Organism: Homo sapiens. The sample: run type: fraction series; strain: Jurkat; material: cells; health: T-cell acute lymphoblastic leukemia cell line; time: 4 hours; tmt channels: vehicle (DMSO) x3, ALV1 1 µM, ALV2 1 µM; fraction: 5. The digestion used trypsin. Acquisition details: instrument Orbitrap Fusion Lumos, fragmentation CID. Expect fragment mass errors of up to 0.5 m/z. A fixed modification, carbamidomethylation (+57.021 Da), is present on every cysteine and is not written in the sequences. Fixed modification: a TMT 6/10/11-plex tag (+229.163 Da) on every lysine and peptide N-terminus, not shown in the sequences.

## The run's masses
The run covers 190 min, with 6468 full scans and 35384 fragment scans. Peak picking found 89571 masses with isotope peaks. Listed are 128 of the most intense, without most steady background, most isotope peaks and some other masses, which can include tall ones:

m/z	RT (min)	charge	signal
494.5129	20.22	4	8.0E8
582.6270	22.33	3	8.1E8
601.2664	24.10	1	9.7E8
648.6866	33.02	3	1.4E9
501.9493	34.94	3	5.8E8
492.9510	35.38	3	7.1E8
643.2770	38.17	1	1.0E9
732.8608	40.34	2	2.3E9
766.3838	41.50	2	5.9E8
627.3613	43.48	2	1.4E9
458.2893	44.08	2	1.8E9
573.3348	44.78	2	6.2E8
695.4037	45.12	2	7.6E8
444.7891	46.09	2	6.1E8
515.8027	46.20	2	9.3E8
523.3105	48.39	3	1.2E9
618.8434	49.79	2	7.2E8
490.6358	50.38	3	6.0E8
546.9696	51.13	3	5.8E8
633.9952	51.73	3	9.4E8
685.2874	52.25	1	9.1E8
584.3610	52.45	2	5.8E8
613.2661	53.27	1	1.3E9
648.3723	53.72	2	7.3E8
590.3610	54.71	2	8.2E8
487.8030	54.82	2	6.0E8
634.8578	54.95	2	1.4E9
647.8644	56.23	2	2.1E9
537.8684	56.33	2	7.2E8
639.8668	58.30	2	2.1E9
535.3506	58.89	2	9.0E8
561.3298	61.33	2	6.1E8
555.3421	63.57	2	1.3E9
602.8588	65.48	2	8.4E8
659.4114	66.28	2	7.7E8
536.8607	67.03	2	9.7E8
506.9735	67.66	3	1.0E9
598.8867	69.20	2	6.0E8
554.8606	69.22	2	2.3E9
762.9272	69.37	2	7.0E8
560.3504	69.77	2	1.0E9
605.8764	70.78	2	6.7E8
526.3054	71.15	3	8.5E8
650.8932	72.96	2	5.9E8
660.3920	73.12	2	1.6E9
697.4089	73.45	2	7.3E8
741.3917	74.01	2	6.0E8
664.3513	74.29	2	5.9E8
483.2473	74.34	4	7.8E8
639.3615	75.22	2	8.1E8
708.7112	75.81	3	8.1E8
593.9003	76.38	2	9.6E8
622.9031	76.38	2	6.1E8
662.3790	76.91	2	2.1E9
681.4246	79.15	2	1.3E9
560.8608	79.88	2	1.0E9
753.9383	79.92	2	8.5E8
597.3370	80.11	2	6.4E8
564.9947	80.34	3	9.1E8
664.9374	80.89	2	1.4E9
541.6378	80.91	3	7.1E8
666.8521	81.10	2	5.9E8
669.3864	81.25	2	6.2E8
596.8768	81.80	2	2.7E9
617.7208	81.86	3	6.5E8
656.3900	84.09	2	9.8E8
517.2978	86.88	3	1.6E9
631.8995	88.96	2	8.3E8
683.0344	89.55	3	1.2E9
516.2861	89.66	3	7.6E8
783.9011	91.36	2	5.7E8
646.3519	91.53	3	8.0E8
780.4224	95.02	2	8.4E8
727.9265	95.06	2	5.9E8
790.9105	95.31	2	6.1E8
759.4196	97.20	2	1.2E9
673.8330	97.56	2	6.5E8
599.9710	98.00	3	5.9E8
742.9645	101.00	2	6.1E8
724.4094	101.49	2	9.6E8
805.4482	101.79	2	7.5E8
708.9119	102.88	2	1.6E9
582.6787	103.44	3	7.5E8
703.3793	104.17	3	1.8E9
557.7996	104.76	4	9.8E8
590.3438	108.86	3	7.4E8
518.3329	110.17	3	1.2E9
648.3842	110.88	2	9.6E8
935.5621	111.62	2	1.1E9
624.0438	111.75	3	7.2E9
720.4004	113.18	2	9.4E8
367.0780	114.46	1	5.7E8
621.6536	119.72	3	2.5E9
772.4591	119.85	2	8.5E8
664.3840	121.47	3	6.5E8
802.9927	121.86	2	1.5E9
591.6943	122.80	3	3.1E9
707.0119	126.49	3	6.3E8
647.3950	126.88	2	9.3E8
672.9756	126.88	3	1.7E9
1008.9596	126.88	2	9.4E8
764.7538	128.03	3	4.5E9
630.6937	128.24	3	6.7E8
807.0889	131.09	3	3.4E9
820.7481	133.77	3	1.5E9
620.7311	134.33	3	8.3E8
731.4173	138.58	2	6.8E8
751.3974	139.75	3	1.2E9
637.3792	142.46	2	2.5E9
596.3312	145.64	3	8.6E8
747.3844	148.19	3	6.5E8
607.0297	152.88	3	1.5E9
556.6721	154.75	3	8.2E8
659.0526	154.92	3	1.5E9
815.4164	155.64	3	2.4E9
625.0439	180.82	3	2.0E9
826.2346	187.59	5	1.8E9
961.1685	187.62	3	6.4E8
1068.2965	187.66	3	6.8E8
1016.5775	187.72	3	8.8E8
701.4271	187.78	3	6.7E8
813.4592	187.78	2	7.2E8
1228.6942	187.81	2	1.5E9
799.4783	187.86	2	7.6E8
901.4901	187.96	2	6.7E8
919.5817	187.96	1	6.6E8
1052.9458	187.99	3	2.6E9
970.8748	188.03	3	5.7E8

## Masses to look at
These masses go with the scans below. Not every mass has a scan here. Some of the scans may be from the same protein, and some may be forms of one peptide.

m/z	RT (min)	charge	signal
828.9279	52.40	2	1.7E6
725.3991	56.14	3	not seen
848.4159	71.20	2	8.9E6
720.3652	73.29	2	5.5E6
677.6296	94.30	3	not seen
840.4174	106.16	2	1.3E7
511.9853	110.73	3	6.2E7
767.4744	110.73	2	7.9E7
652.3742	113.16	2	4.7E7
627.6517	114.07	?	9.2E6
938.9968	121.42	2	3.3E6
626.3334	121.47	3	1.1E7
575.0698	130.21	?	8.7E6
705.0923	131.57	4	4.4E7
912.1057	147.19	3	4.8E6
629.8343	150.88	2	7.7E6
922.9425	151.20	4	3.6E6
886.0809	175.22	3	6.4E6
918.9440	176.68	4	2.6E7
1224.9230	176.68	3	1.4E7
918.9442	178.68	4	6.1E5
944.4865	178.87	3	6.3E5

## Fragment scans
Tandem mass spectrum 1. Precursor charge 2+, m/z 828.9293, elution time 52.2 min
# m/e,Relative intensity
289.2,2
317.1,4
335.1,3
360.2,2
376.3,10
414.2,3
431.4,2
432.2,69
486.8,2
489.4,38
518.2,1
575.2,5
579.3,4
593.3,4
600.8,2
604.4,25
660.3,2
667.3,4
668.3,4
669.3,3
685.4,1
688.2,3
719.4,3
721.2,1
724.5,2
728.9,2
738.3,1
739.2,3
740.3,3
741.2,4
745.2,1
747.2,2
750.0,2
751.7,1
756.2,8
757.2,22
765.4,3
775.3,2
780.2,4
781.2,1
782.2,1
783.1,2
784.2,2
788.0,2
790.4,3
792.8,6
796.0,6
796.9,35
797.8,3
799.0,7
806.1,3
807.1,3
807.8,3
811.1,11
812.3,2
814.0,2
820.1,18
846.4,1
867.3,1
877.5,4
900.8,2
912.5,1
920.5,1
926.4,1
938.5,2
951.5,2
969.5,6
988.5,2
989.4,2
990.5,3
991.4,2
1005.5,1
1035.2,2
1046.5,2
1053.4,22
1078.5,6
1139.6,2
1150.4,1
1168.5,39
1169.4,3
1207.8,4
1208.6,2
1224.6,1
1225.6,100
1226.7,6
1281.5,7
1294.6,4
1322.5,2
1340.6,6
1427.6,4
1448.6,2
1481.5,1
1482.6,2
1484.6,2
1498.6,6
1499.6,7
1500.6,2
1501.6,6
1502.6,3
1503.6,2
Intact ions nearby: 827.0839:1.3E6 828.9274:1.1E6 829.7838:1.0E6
Top candidate: SN[+0.9840]FSNSADDIK (98%)
Protein: Chromobox protein homolog 5 (CBX5, P45973)
Peak identities: 376.3 y_1 +K; 489.4 y_2 +I; 604.4 y_3 +D; 719.4 y_4 +D; 790.4 y_5 +A; 877.5 y_6 +S; 1078.5 y_8 +SN; 1225.6 y_9 +F; 1340.6 y_10 +N[+0.9840]; 317.1 b_1 +S; 432.2 b_2 +N[+0.9840]; 579.3 b_3 +F; 780.2 b_5 +SN; 1053.4 b_8 +SAD; 1168.5 b_9 +D; 1281.5 b_10 +I; 414.2 b_2-H2O; 820.1 precursor-H2O 2+; 781.2 b_5 13C; 1169.4 b_9 13C; 1226.7 y_9 13C

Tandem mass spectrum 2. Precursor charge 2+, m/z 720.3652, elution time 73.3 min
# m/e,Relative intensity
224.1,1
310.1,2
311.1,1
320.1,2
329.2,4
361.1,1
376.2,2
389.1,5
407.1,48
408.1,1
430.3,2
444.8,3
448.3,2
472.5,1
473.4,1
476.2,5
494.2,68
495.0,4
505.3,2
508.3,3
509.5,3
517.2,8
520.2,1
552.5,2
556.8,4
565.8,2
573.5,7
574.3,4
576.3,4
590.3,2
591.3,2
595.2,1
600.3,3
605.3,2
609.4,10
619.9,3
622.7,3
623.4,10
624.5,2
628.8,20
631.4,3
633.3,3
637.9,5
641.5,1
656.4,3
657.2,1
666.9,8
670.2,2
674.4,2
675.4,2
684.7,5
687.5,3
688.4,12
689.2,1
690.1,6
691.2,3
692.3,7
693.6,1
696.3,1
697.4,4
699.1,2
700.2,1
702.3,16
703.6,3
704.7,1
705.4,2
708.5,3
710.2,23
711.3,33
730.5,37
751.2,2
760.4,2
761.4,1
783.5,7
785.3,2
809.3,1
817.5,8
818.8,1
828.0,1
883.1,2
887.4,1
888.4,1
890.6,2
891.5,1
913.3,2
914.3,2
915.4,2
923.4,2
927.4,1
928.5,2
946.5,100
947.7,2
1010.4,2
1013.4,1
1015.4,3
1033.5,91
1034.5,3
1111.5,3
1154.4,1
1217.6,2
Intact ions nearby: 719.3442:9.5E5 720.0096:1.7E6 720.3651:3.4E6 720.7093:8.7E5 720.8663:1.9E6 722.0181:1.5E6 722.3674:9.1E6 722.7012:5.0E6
Top candidate: VTSGGVSESPSGF (99%)
Protein: Serine/threonine-protein kinase Chk1 (CHEK1, O14757)
Peak identities: 407.1 y_4; 494.2 y_5 +S; 623.4 y_6 +E; 710.2 y_7 +S; 1010.4 y_11; 1111.5 y_12 +T; 329.2 b_1 +V; 574.3 b_4 +TSG; 631.4 b_5 +G; 730.5 b_6 +V; 817.5 b_7 +S; 946.5 b_8 +E; 1033.5 b_9 +S; 1217.6 b_11 +PS; 389.1 y_4-H2O; 476.2 y_5-H2O; 692.3 y_7-H2O; 928.5 b_8-H2O; 1015.4 b_9-H2O; 702.3 a_6; 711.3 precursor-H2O 2+; 408.1 y_4 13C; 495.0 y_5 13C; 624.5 y_6 13C; 947.7 b_8 13C; 1034.5 b_9 13C

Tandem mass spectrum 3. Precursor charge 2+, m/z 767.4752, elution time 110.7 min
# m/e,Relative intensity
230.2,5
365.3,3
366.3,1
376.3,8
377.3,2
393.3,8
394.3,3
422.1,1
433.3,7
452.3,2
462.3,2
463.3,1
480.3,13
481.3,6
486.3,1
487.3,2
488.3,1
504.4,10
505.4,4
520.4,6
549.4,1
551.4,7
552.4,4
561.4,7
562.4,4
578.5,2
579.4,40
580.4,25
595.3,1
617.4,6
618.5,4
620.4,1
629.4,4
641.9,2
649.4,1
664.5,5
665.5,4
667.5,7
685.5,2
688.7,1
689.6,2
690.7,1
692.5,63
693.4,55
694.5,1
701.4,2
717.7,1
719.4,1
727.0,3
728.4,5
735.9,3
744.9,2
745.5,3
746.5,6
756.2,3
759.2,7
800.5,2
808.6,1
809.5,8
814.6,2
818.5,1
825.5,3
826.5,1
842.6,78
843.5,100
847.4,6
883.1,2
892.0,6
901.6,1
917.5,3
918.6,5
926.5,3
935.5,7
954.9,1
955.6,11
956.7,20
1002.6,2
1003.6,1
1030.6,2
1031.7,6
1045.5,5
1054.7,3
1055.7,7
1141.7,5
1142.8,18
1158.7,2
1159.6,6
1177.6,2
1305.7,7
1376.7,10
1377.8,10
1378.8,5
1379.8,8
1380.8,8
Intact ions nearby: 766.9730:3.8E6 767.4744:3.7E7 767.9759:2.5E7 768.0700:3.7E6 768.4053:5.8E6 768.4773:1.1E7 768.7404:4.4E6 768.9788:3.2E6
Top candidate: YSVIPQIQK (99%)
Protein: F-box only protein 4 (FBXO4, Q9UKT5)
Peak identities: 376.3 y_1 +K; 504.4 y_2 +Q; 617.4 y_3 +I; 745.5 y_4 +Q; 842.6 y_5 +P; 955.6 y_6 +I; 1054.7 y_7 +V; 393.3 b_1 +Y; 480.3 b_2 +S; 579.4 b_3 +V; 692.5 b_4 +I; 917.5 b_6 +PQ; 1030.6 b_7 +I; 1158.7 b_8 +Q; 487.3 y_2-NH3; 825.5 y_5-NH3; 561.4 b_3-H2O; 365.3 a_1; 551.4 a_3; 664.5 a_4; 377.3 y_1 13C; 394.3 b_1 13C; 505.4 y_2 13C; 826.5 y_5-NH3 13C

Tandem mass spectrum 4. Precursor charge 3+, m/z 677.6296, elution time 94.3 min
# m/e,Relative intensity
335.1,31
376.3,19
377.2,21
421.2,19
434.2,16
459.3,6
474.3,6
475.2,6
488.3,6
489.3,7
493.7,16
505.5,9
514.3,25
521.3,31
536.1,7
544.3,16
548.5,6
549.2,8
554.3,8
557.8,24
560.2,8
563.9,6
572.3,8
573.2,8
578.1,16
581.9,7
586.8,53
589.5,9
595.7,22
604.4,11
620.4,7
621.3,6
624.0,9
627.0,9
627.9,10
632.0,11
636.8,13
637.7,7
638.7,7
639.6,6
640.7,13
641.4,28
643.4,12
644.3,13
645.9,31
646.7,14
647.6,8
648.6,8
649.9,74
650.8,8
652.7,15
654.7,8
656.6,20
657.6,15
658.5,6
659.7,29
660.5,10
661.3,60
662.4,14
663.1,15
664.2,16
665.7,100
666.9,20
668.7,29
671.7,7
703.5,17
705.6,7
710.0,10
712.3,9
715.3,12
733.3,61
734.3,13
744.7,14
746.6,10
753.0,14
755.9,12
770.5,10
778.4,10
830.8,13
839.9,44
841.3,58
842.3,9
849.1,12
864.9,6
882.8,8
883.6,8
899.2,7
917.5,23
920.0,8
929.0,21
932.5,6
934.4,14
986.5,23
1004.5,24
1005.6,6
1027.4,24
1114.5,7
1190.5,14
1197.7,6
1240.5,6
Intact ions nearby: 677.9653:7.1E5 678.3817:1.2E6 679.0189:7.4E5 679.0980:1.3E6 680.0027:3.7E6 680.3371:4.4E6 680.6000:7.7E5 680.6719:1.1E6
Top candidate: FPN[+0.9840]GSPSSWCCSVCR (95%)
Protein: Ubiquitin carboxyl-terminal hydrolase 3 (USP3, Q9Y6I4)
Peak identities: 335.1 y_2 +CR; 434.2 y_3 +V; 521.3 y_4 +S; 841.3 y_6 +CC; 421.2 y_6 2+; 1027.4 y_7 +W; 514.3 y_7 2+; 1114.5 y_8 +S; 557.8 y_8 2+; 649.9 y_10 2+ +PS; 377.2 b_1 +F; 474.3 b_2 +P; 733.3 b_5 +N[+0.9840]GS; 917.5 b_7 +PS; 459.3 b_7 2+; 1004.5 b_8 +S; 1190.5 b_9 +W; 595.7 b_9 2+; 755.9 b_11 2+ +CC; 849.1 b_13 2+ +SV; 929.0 b_14 2+ +C; 664.2 y_5-NH3; 572.3 b_3-NH3; 586.8 b_9-H2O 2+; 839.9 b_13-H2O 2+; 920.0 b_14-H2O 2+; 734.3 b_5 13C; 842.3 y_6 13C; 1005.6 b_8 13C

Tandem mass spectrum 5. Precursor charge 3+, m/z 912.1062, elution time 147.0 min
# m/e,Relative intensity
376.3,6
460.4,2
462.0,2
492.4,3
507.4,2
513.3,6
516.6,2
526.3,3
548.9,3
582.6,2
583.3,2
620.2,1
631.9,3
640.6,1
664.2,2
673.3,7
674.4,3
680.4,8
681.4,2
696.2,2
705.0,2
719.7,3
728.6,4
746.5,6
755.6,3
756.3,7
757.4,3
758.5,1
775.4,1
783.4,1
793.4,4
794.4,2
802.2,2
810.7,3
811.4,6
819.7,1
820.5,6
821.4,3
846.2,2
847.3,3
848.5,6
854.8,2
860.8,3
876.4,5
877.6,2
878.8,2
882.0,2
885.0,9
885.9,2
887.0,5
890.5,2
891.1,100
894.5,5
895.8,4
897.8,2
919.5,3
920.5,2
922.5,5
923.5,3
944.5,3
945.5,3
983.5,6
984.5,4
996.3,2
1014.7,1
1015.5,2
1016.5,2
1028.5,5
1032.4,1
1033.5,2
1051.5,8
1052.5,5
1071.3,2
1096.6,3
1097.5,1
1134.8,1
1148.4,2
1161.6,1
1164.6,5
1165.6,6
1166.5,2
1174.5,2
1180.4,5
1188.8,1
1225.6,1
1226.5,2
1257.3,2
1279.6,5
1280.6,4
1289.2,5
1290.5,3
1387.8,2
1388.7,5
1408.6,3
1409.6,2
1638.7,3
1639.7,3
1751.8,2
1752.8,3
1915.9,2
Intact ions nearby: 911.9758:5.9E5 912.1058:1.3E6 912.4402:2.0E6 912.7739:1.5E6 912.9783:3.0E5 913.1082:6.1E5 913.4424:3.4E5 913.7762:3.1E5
Top candidate: SFTDLEELDETELYM[+15.9949]CHK (99%)
Protein: Ubiquitin carboxyl-terminal hydrolase 3 (USP3, Q9Y6I4)
Peak identities: 376.3 y_1 +K; 513.3 y_2 +H; 673.3 y_3 +C; 820.5 y_4 +M[+15.9949]; 983.5 y_5 +Y; 492.4 y_5 2+; 1096.6 y_6 +L; 548.9 y_6 2+; 680.4 b_4; 793.4 b_5 +L; 922.5 b_6 +E; 1051.5 b_7 +E; 1164.6 b_8 +L; 1279.6 b_9 +D; 1408.6 b_10 +E; 755.6 b_11 2+ +T; 1638.7 b_12 +E; 1751.8 b_13 +L; 876.4 b_13 2+; 674.4 y_3 13C; 681.4 b_4 13C; 794.4 b_5 13C; 821.4 y_4 13C; 923.5 b_6 13C; 984.5 y_5 13C; 1052.5 b_7 13C; 1097.5 y_6 13C; 1280.6 b_9 13C; 1409.6 b_10 13C

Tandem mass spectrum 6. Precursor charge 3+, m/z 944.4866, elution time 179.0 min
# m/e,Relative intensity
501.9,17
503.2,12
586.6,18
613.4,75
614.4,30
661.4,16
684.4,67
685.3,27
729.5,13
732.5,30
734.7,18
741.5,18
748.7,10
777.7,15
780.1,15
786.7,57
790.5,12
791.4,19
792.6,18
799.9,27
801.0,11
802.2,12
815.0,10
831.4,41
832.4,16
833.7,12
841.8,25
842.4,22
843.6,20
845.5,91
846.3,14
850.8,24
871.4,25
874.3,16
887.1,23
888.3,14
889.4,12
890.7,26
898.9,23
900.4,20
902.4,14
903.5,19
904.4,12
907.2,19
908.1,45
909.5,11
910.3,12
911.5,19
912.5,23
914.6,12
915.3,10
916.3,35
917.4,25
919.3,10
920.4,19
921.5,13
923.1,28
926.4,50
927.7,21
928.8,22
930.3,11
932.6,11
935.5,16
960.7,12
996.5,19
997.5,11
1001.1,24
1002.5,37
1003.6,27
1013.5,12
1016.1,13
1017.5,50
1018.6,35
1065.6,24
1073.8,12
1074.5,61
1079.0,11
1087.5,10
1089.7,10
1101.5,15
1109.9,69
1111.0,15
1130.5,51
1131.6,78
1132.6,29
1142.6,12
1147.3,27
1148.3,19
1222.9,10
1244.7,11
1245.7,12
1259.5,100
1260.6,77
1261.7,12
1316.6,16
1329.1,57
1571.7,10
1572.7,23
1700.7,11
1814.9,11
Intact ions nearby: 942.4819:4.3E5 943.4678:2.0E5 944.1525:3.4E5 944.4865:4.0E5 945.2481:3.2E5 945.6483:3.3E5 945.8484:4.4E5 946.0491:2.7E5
Top candidate: WSGSQQVEQPTGSVLWM[+15.9949]APEVIR picked at isotope +1 (90%); alternatively WSGSQQVEQ[+0.9840]PTGSVLWM[+15.9949]APEVIR (10%)
Either deamidation, or the instrument picked a heavier isotope.
Protein: RAF proto-oncogene serine/threonine-protein kinase (RAF1, P04049)
Peak identities (best match): 613.4 y_5; 684.4 y_6 +A; 831.4 y_7 +M[+15.9949]; 1017.5 y_8 +W; 1130.5 y_9 +L; 1571.7 y_14; 786.7 y_14 2+; 503.2 b_2 +WS; 903.5 b_6; 1002.5 b_7 +V; 1131.6 b_8 +E; 1259.5 b_9 +Q; 1109.9 b_18 2+; 1222.9 b_20 2+ +PE; 1329.1 b_22 2+ +VI; 850.8 b_14 2+ or y_15 2+; 614.4 y_5 13C; 685.3 y_6 13C; 832.4 y_7 13C; 904.4 b_6 13C; 1003.6 b_7 13C; 1018.6 y_8 13C; 1132.6 b_8 13C; 1260.6 b_9 13C

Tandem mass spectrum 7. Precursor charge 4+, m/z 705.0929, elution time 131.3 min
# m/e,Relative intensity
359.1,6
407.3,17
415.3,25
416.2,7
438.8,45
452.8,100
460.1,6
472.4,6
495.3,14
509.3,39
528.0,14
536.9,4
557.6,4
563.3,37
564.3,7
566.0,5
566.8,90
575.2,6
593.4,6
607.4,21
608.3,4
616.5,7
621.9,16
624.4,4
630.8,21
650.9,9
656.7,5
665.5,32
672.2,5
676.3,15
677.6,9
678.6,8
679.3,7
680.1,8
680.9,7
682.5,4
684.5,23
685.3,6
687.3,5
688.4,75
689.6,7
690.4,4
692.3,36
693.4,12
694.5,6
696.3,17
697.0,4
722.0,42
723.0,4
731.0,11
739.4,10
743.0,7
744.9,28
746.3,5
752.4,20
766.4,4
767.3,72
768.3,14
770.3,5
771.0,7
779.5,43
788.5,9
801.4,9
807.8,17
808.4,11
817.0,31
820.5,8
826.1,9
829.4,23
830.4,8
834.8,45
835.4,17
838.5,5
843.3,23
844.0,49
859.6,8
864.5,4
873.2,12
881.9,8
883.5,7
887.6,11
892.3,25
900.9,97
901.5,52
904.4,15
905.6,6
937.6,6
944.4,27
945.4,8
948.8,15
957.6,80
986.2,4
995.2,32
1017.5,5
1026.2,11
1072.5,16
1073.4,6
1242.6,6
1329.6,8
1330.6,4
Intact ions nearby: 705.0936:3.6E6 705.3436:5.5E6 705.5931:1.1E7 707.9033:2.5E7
Top candidate: ETFCHLDQDISGLQDHEFQIR (99%)
Protein: Actin-related protein 8 (ACTR8, Q9H981)
Peak identities: 563.3 y_4; 692.3 y_5 +E; 829.4 y_6 +H; 944.4 y_7 +D; 1072.5 y_8 +Q; 536.9 y_8 2+; 593.4 y_9 2+ +L; 621.9 y_10 2+ +G; 1329.6 y_11 +S; 665.5 y_11 2+; 722.0 y_12 2+ +I; 779.5 y_13 2+ +D; 843.3 y_14 2+ +Q; 900.9 y_15 2+ +D; 957.6 y_16 2+ +L; 1026.2 y_17 2+ +H; 684.5 y_17 3+; 820.5 y_20 3+ +TFC; 359.1 b_1 +E; 607.4 b_3 +TF; 767.3 b_4 +C; 904.4 b_5 +H; 452.8 b_5 2+; 1017.5 b_6 +L; 509.3 b_6 2+; 566.8 b_7 2+ +D; 630.8 b_8 2+ +Q; 688.4 b_9 2+ +D; 744.9 b_10 2+ +I; 788.5 b_11 2+ +S; 817.0 b_12 2+ +G; 873.2 b_13 2+ +L; 937.6 b_14 2+ +Q; 995.2 b_15 2+ +D; 752.4 b_17 3+ +HE; 801.4 b_18 3+ +F; 808.4 b_12-NH3 2+ or b_12-H2O 2+; 564.3 y_4 13C; 608.3 b_3 13C; 693.4 y_5 13C; 768.3 b_4 13C; 830.4 y_6 13C; 945.4 y_7 13C; 1073.4 y_8 13C; 1330.6 y_11 13C

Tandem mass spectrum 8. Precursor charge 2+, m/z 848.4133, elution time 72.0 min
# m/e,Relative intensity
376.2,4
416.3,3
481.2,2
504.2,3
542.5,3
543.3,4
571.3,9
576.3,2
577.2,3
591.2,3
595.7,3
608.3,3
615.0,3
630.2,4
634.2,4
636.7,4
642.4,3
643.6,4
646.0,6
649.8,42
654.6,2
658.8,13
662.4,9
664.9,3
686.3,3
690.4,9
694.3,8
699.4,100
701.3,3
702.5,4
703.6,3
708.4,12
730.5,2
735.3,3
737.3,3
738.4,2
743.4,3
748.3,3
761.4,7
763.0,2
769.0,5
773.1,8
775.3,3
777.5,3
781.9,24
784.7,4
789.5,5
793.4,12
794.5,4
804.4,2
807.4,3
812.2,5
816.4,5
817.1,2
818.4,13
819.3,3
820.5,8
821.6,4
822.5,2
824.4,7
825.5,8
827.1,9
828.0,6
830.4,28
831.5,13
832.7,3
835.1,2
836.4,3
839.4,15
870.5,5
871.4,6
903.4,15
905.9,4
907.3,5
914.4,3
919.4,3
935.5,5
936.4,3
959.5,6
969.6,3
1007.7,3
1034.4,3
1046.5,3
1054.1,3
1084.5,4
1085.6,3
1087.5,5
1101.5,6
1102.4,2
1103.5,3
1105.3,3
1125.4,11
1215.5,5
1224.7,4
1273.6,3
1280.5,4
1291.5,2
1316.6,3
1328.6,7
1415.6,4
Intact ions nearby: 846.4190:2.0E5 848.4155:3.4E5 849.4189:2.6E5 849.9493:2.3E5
Top candidate: NQVAM[+15.9949]NPTNTVFD (90%)
Protein: Heat shock cognate 71 kDa protein (HSPA8, P11142)
Peak identities: 481.2 y_4; 793.4 y_7 +PTN; 907.3 y_8 +N; 1125.4 y_10 +AM[+15.9949]; 571.3 b_3 +NQV; 642.4 b_4 +A; 789.5 b_5 +M[+15.9949]; 903.4 b_6 +N; 1101.5 b_8 +PT; 1215.5 b_9 +N; 1316.6 b_10 +T; 1415.6 b_11 +V; 577.2 y_5-H2O; 775.3 y_7-H2O; 1084.5 b_8-NH3; 543.3 a_3; 761.4 a_5; 839.4 precursor-H2O 2+; 794.5 y_7 13C; 1085.6 b_8-NH3 13C; 1102.4 b_8 13C

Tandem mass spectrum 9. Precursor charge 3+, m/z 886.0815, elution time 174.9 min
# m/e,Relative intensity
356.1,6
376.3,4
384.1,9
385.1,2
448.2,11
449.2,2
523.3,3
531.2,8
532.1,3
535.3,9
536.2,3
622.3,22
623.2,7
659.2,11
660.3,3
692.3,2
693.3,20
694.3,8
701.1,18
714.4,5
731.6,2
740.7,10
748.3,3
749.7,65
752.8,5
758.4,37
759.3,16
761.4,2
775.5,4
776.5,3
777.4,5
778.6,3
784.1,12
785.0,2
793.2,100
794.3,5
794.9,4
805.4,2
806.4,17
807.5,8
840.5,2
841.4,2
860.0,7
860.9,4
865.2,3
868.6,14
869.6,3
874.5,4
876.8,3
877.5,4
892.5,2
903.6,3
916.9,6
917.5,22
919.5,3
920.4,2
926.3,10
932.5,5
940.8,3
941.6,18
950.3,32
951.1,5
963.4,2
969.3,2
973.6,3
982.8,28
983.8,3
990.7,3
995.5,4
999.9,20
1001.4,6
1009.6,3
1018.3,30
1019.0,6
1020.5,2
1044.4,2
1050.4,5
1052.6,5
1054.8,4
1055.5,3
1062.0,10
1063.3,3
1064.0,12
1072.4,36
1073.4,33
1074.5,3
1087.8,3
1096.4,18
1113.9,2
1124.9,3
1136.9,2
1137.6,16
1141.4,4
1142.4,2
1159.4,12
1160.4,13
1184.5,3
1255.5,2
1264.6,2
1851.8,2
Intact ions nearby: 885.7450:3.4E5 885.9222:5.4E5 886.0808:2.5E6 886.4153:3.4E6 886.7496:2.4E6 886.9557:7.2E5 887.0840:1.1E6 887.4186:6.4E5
Top candidate: none found

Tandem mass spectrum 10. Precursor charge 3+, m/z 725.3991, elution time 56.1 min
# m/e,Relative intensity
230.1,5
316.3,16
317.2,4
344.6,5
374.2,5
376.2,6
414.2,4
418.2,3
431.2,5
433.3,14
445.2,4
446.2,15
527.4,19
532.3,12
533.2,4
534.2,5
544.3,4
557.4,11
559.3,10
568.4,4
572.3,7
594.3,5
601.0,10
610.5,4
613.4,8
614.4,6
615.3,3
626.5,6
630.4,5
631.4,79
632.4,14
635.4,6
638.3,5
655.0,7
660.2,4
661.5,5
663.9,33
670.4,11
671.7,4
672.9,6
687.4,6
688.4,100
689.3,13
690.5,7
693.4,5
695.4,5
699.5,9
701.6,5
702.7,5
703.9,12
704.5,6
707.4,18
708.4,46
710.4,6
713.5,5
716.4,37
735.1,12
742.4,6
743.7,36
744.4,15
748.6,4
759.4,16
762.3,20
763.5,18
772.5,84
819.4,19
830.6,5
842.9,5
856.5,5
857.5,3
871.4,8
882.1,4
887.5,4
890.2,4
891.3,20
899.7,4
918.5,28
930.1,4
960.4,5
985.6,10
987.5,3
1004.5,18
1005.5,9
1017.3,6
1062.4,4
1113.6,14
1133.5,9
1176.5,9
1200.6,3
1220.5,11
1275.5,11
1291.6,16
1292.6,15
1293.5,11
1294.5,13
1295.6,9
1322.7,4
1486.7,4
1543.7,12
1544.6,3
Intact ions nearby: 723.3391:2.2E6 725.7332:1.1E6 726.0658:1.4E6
Top candidate: LALSQN[+0.9840]QQSSGAAGPTGK (55%); alternatively LALSQNQ[+0.9840]QSSGAAGPTGK (40%); alternatively LALSQNQQ[+0.9840]SSGAAGPTGK (5%)
Same sequence; the site is what is uncertain.
Protein: Luc7-like protein 3 (LUC7L3, O95232)
Peak identities (best match): 376.2 y_1 +K; 433.3 y_2 +G; 534.2 y_3 +T; 631.4 y_4 +P; 316.3 y_4 2+; 688.4 y_5 +G; 759.4 y_6 +A; 830.6 y_7 +A; 887.5 y_8 +G; 716.4 y_13 2+; 414.2 b_2 +LA; 527.4 b_3 +L; 985.6 b_7; 1113.6 b_8 +Q; 557.4 b_8 2+; 1200.6 b_9 +S; 601.0 b_9 2+; 672.9 b_11 2+ +SG; 708.4 b_12 2+ +A; 1486.7 b_13 +A; 743.7 b_13 2+; 1543.7 b_14 +G; 772.5 b_14 2+; 871.4 b_16 2+ +PT; 613.4 y_4-H2O; 670.4 y_5-H2O; 635.4 b_10-H2O 2+; 663.9 b_11-H2O 2+; 699.5 b_12-H2O 2+; 735.1 b_13-H2O 2+; 632.4 y_4 13C; 689.3 y_5 13C; 1544.6 b_14 13C

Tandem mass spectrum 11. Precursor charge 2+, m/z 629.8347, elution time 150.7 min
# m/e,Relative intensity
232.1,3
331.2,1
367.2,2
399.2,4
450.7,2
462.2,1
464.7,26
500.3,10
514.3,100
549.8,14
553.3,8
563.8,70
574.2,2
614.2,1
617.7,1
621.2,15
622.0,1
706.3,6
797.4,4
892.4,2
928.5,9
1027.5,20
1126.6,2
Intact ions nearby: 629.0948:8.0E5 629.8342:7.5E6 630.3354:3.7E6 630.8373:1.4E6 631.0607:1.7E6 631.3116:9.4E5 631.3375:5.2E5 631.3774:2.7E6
Top candidate: HWPFMVVN (99%)
Protein: Heat shock cognate 71 kDa protein (HSPA8, P11142)
Peak identities: 232.1 y_2 +VN; 331.2 y_3 +V; 462.2 y_4 +M; 706.3 y_6 +PF; 892.4 y_7 +W; 367.2 b_1 +H; 553.3 b_2 +W; 797.4 b_4 +PF; 399.2 b_4 2+; 928.5 b_5 +M; 464.7 b_5 2+; 1027.5 b_6 +V; 514.3 b_6 2+; 1126.6 b_7 +V; 563.8 b_7 2+

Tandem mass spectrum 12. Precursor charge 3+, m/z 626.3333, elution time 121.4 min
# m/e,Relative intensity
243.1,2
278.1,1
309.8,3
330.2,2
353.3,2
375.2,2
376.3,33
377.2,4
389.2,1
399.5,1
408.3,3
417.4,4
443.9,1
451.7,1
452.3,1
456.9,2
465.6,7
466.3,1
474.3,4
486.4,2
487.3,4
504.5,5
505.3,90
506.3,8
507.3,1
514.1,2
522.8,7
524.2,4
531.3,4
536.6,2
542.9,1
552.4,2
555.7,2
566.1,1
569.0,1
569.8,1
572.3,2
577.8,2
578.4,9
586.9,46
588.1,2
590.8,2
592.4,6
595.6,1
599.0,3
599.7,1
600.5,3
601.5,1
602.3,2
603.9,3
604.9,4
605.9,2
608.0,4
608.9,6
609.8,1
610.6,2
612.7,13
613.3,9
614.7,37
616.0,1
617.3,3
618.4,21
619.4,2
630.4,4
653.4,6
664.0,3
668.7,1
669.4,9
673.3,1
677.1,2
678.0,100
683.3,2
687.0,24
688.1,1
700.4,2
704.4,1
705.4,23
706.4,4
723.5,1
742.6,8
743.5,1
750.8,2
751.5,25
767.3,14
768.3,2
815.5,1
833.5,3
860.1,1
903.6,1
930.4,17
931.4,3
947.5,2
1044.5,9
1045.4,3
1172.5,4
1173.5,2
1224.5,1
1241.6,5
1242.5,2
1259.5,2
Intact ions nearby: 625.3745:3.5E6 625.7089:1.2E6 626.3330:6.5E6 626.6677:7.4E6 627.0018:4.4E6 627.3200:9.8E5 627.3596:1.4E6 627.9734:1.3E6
Top candidate: FFENYNQSLEK (99%)
Protein: Superkiller complex protein 3 (SKIC3, Q6PGP7)
Peak identities: 376.3 y_1 +K; 505.3 y_2 +E; 618.4 y_3 +L; 309.8 y_3 2+; 705.4 y_4 +S; 833.5 y_5 +Q; 417.4 y_5 2+; 947.5 y_6 +N; 474.3 y_6 2+; 612.7 y_8 2+ +NY; 524.2 b_2 +FF; 653.4 b_3 +E; 767.3 b_4 +N; 930.4 b_5 +Y; 1044.5 b_6 +N; 522.8 b_6 2+; 1172.5 b_7 +Q; 586.9 b_7 2+; 1259.5 b_8 +S; 630.4 b_8 2+; 687.0 b_9 2+ +L; 751.5 b_10 2+ +E; 487.3 y_2-H2O; 577.8 b_7-H2O 2+; 1241.6 b_8-H2O; 619.4 y_3 13C; 706.4 y_4 13C; 768.3 b_4 13C; 931.4 b_5 13C; 1045.4 b_6 13C; 1173.5 b_7 13C; 1242.5 b_8-H2O 13C

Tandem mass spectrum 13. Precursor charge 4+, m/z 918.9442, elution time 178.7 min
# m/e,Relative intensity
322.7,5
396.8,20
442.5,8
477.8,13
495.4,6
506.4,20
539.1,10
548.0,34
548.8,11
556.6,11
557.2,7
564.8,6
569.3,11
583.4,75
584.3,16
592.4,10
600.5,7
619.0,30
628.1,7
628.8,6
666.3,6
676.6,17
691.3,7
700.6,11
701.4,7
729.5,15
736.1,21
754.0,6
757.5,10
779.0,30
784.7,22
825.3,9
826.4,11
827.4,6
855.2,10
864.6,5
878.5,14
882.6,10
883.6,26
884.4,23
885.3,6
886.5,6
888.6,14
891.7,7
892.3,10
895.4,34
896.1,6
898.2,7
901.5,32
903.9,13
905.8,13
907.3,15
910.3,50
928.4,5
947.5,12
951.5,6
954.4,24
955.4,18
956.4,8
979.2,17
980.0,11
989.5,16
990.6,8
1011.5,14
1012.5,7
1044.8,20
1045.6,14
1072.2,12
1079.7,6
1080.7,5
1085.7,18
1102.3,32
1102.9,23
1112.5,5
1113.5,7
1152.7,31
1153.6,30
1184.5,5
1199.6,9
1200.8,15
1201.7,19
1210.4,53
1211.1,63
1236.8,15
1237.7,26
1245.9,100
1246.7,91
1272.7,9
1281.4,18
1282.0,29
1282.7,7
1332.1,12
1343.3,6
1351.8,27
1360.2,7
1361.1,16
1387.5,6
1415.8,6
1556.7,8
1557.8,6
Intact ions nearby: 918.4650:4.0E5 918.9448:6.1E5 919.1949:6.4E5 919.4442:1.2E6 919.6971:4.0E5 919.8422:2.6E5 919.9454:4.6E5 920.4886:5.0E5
Top candidate: IYCCGAGTAADTDMTTQLISSNLELHSLSTGR (98%)
Protein: Proteasome subunit beta type-7 (PSMB7, Q99436)
Peak identities: 757.5 y_7; 878.5 y_16 2+; 979.2 y_18 2+ +TT; 1044.8 y_19 2+ +M; 1102.3 y_20 2+ +D; 1152.7 y_21 2+ +T; 1210.4 y_22 2+ +D; 1245.9 y_23 2+ +A; 1332.1 y_25 2+ +TA; 1360.2 y_26 2+ +G; 907.3 y_26 3+; 506.4 b_2 +IY; 666.3 b_3 +C; 826.4 b_4 +C; 883.6 b_5 +G; 954.4 b_6 +A; 1011.5 b_7 +G; 1236.8 y_23-H2O 2+ or b_10-H2O; 1281.4 y_24 2+ or b_22 2+; 827.4 b_4 13C; 955.4 b_6 13C; 1012.5 b_7 13C

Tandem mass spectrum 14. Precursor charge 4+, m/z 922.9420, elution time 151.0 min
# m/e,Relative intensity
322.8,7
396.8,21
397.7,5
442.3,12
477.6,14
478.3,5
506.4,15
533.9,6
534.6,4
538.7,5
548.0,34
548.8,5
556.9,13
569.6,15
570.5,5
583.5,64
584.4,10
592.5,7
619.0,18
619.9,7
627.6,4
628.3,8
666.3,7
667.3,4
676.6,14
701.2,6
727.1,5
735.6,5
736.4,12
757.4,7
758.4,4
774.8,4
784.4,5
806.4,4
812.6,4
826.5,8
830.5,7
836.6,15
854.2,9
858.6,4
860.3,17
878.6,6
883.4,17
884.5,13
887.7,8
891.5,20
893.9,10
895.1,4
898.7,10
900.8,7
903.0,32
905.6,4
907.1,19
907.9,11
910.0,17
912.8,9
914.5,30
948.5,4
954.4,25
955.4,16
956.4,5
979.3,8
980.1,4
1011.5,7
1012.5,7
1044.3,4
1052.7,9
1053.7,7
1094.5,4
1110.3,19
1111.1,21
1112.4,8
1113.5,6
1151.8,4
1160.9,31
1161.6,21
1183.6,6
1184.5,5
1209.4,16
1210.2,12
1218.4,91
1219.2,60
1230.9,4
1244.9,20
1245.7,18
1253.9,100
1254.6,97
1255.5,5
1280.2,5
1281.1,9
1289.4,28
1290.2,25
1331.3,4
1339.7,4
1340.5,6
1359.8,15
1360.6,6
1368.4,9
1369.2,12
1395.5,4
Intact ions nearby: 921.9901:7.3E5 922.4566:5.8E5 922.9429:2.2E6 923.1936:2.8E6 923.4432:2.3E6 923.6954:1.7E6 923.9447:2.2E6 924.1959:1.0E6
Relative to scan 13, this peptide measures about 15.99 Da heavier. The peaks in common include scan 13's b_2, b_3, b_4, b_5, b_6, b_7 and y_18 2+. Moved by the same mass, divided by the ion's charge: scan 13's y_19 2+ to 1052.7, y_20 2+ to 1110.3, y_21 2+ to 1160.9, y_22 2+ to 1218.4, y_23 2+ to 1253.9.
Top candidate: IYCCGAGTAADTDM[+15.9949]TTQLISSNLELHSLSTGR (99%)
Protein: Proteasome subunit beta type-7 (PSMB7, Q99436)
Peak identities: 979.3 y_18 2+; 1052.7 y_19 2+ +M[+15.9949]; 1110.3 y_20 2+ +D; 1160.9 y_21 2+ +T; 1218.4 y_22 2+ +D; 1253.9 y_23 2+ +A; 1339.7 y_25 2+ +TA; 1368.4 y_26 2+ +G; 912.8 y_26 3+; 506.4 b_2 +IY; 666.3 b_3 +C; 826.5 b_4 +C; 883.4 b_5 +G; 954.4 b_6 +A; 1011.5 b_7 +G; 1183.6 b_9 +TA; 478.3 a_2; 556.9 y_10 2+ or b_8 2+; 1112.4 b_8 or y_10; 1289.4 y_24 2+ or b_22 2+; 667.3 b_3 13C; 955.4 b_6 13C; 1184.5 b_9 13C

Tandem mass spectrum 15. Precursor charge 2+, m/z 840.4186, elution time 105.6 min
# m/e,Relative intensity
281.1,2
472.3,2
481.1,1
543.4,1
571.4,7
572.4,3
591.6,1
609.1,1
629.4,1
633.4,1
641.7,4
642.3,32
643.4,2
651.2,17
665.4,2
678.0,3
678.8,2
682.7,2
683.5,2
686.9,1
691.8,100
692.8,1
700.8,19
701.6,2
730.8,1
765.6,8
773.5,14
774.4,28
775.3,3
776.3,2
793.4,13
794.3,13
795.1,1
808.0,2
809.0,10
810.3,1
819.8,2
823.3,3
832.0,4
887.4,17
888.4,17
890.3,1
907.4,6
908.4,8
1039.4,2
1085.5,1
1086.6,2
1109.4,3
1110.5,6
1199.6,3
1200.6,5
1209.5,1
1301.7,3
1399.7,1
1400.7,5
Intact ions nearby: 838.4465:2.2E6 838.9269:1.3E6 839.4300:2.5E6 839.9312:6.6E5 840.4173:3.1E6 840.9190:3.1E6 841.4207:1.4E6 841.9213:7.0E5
Compared with scan 8, this peptide measures about 15.99 Da lighter. Recurring here: that scan's b_3, b_4, y_7 and y_8. Shifted by that mass: scan 8's b_5 to 773.5, b_6 to 887.4, b_8 to 1085.5, b_9 to 1199.6, b_11 to 1399.7.
Top candidate: NQVAMNPTNTVFD (99%)
Protein: Heat shock cognate 71 kDa protein (HSPA8, P11142)
Peak identities: 281.1 y_2 +FD; 793.4 y_7; 907.4 y_8 +N; 1109.4 y_10 +AM; 472.3 b_2 +NQ; 571.4 b_3 +V; 642.3 b_4 +A; 773.5 b_5 +M; 887.4 b_6 +N; 1085.5 b_8 +PT; 1199.6 b_9 +N; 1399.7 b_11 +TV; 572.4 b_3 13C; 643.4 b_4 13C

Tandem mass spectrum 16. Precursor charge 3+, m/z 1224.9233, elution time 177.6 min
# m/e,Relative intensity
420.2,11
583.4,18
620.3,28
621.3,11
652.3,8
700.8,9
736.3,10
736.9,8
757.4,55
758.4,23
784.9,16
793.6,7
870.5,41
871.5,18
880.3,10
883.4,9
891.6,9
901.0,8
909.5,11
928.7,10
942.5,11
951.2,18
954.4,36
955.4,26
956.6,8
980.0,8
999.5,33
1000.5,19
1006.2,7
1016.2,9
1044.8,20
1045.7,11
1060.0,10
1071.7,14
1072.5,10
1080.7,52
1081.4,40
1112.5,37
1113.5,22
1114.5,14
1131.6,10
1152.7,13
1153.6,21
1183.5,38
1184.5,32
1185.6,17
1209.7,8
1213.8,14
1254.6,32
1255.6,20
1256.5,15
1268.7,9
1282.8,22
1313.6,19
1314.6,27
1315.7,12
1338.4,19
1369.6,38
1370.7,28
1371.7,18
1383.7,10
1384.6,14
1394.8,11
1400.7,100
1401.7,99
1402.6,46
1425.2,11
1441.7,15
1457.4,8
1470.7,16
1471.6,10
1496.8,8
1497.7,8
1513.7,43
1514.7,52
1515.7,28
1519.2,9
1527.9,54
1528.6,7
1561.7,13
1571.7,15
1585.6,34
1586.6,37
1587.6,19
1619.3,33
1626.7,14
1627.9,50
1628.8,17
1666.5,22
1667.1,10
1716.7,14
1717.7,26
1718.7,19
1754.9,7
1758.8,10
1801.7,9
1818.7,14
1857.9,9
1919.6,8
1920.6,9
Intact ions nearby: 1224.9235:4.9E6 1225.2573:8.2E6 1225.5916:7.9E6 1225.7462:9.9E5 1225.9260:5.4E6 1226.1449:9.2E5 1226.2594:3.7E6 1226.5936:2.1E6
The same neutral mass as scan 13, at another charge. The peaks in common include scan 13's b_5, b_6, y_7, y_19 2+ and y_21 2+.
Top candidate: IYCCGAGTAADTDMTTQLISSNLELHSLSTGR (99%)
Protein: Proteasome subunit beta type-7 (PSMB7, Q99436)
Peak identities: 420.2 y_4; 620.3 y_6 +SL; 757.4 y_7 +H; 870.5 y_8 +L; 999.5 y_9 +E; 1313.6 y_12 +SNL; 1400.7 y_13 +S; 1513.7 y_14 +I; 1754.9 y_16 +QL; 928.7 y_17 2+ +T; 1044.8 y_19 2+ +MT; 1152.7 y_21 2+ +TD; 883.4 b_5; 954.4 b_6 +A; 1183.5 b_9 +GTA; 1254.6 b_10 +A; 1369.6 b_11 +D; 1470.7 b_12 +T; 1585.6 b_13 +D; 793.6 b_13 2+; 1716.7 b_14 +M; 1080.7 b_18 2+; 1383.7 y_13-NH3; 1496.8 y_14-NH3; 1071.7 b_18-H2O 2+; 1561.7 b_27-H2O 2+; 1112.5 b_8 or y_10; 621.3 y_6 13C; 758.4 y_7 13C; 871.5 y_8 13C; 955.4 b_6 13C; 1000.5 y_9 13C; 1184.5 b_9 13C; 1255.6 b_10 13C; 1370.7 b_11 13C; 1401.7 y_13 13C; 1471.6 b_12 13C; 1497.7 y_14-NH3 13C; 1586.6 b_13 13C

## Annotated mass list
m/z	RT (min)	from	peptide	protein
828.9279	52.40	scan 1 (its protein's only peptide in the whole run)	SN[+0.9840]FSNSADDIK	CBX5 (rests on one peptide)
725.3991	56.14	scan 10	LALSQN[+0.9840]QQSSGAAGPTGK (site uncertain)	LUC7L3
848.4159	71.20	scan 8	NQVAM[+15.9949]NPTNTVFD	HSPA8
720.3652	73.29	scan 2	VTSGGVSESPSGF	CHEK1
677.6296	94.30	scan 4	FPN[+0.9840]GSPSSWCCSVCR	USP3
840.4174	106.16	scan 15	NQVAMNPTNTVFD	HSPA8
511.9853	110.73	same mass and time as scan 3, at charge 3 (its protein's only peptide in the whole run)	YSVIPQIQK	FBXO4 (rests on one peptide)
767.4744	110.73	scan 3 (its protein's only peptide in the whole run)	YSVIPQIQK	FBXO4 (rests on one peptide)
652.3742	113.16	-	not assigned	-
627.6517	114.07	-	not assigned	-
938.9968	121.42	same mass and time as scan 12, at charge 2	FFENYNQSLEK	SKIC3
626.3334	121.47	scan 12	FFENYNQSLEK	SKIC3
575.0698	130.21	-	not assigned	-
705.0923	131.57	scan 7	ETFCHLDQDISGLQDHEFQIR	ACTR8
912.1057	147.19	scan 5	SFTDLEELDETELYM[+15.9949]CHK	USP3
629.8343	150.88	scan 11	HWPFMVVN	HSPA8
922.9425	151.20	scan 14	IYCCGAGTAADTDM[+15.9949]TTQLISSNLELHSLSTGR	PSMB7
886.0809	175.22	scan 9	not assigned	-
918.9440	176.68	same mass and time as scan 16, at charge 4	IYCCGAGTAADTDMTTQLISSNLELHSLSTGR	PSMB7
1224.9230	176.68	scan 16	IYCCGAGTAADTDMTTQLISSNLELHSLSTGR	PSMB7
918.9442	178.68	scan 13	IYCCGAGTAADTDMTTQLISSNLELHSLSTGR	PSMB7
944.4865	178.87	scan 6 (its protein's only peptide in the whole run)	WSGSQQVEQPTGSVLWM[+15.9949]APEVIR picked at isotope +1	RAF1 (rests on one peptide)

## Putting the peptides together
- Scans 4 and 5: 2 peptides of Ubiquitin carboxyl-terminal hydrolase 3 (USP3, Q9Y6I4). These scans cover residues 19-33 and 370-387 of its 520 residues.
- Scans 8, 11 and 15: 2 peptides of Heat shock cognate 71 kDa protein (HSPA8, P11142). These scans cover residues 57-69 and 89-96 of its 646 residues.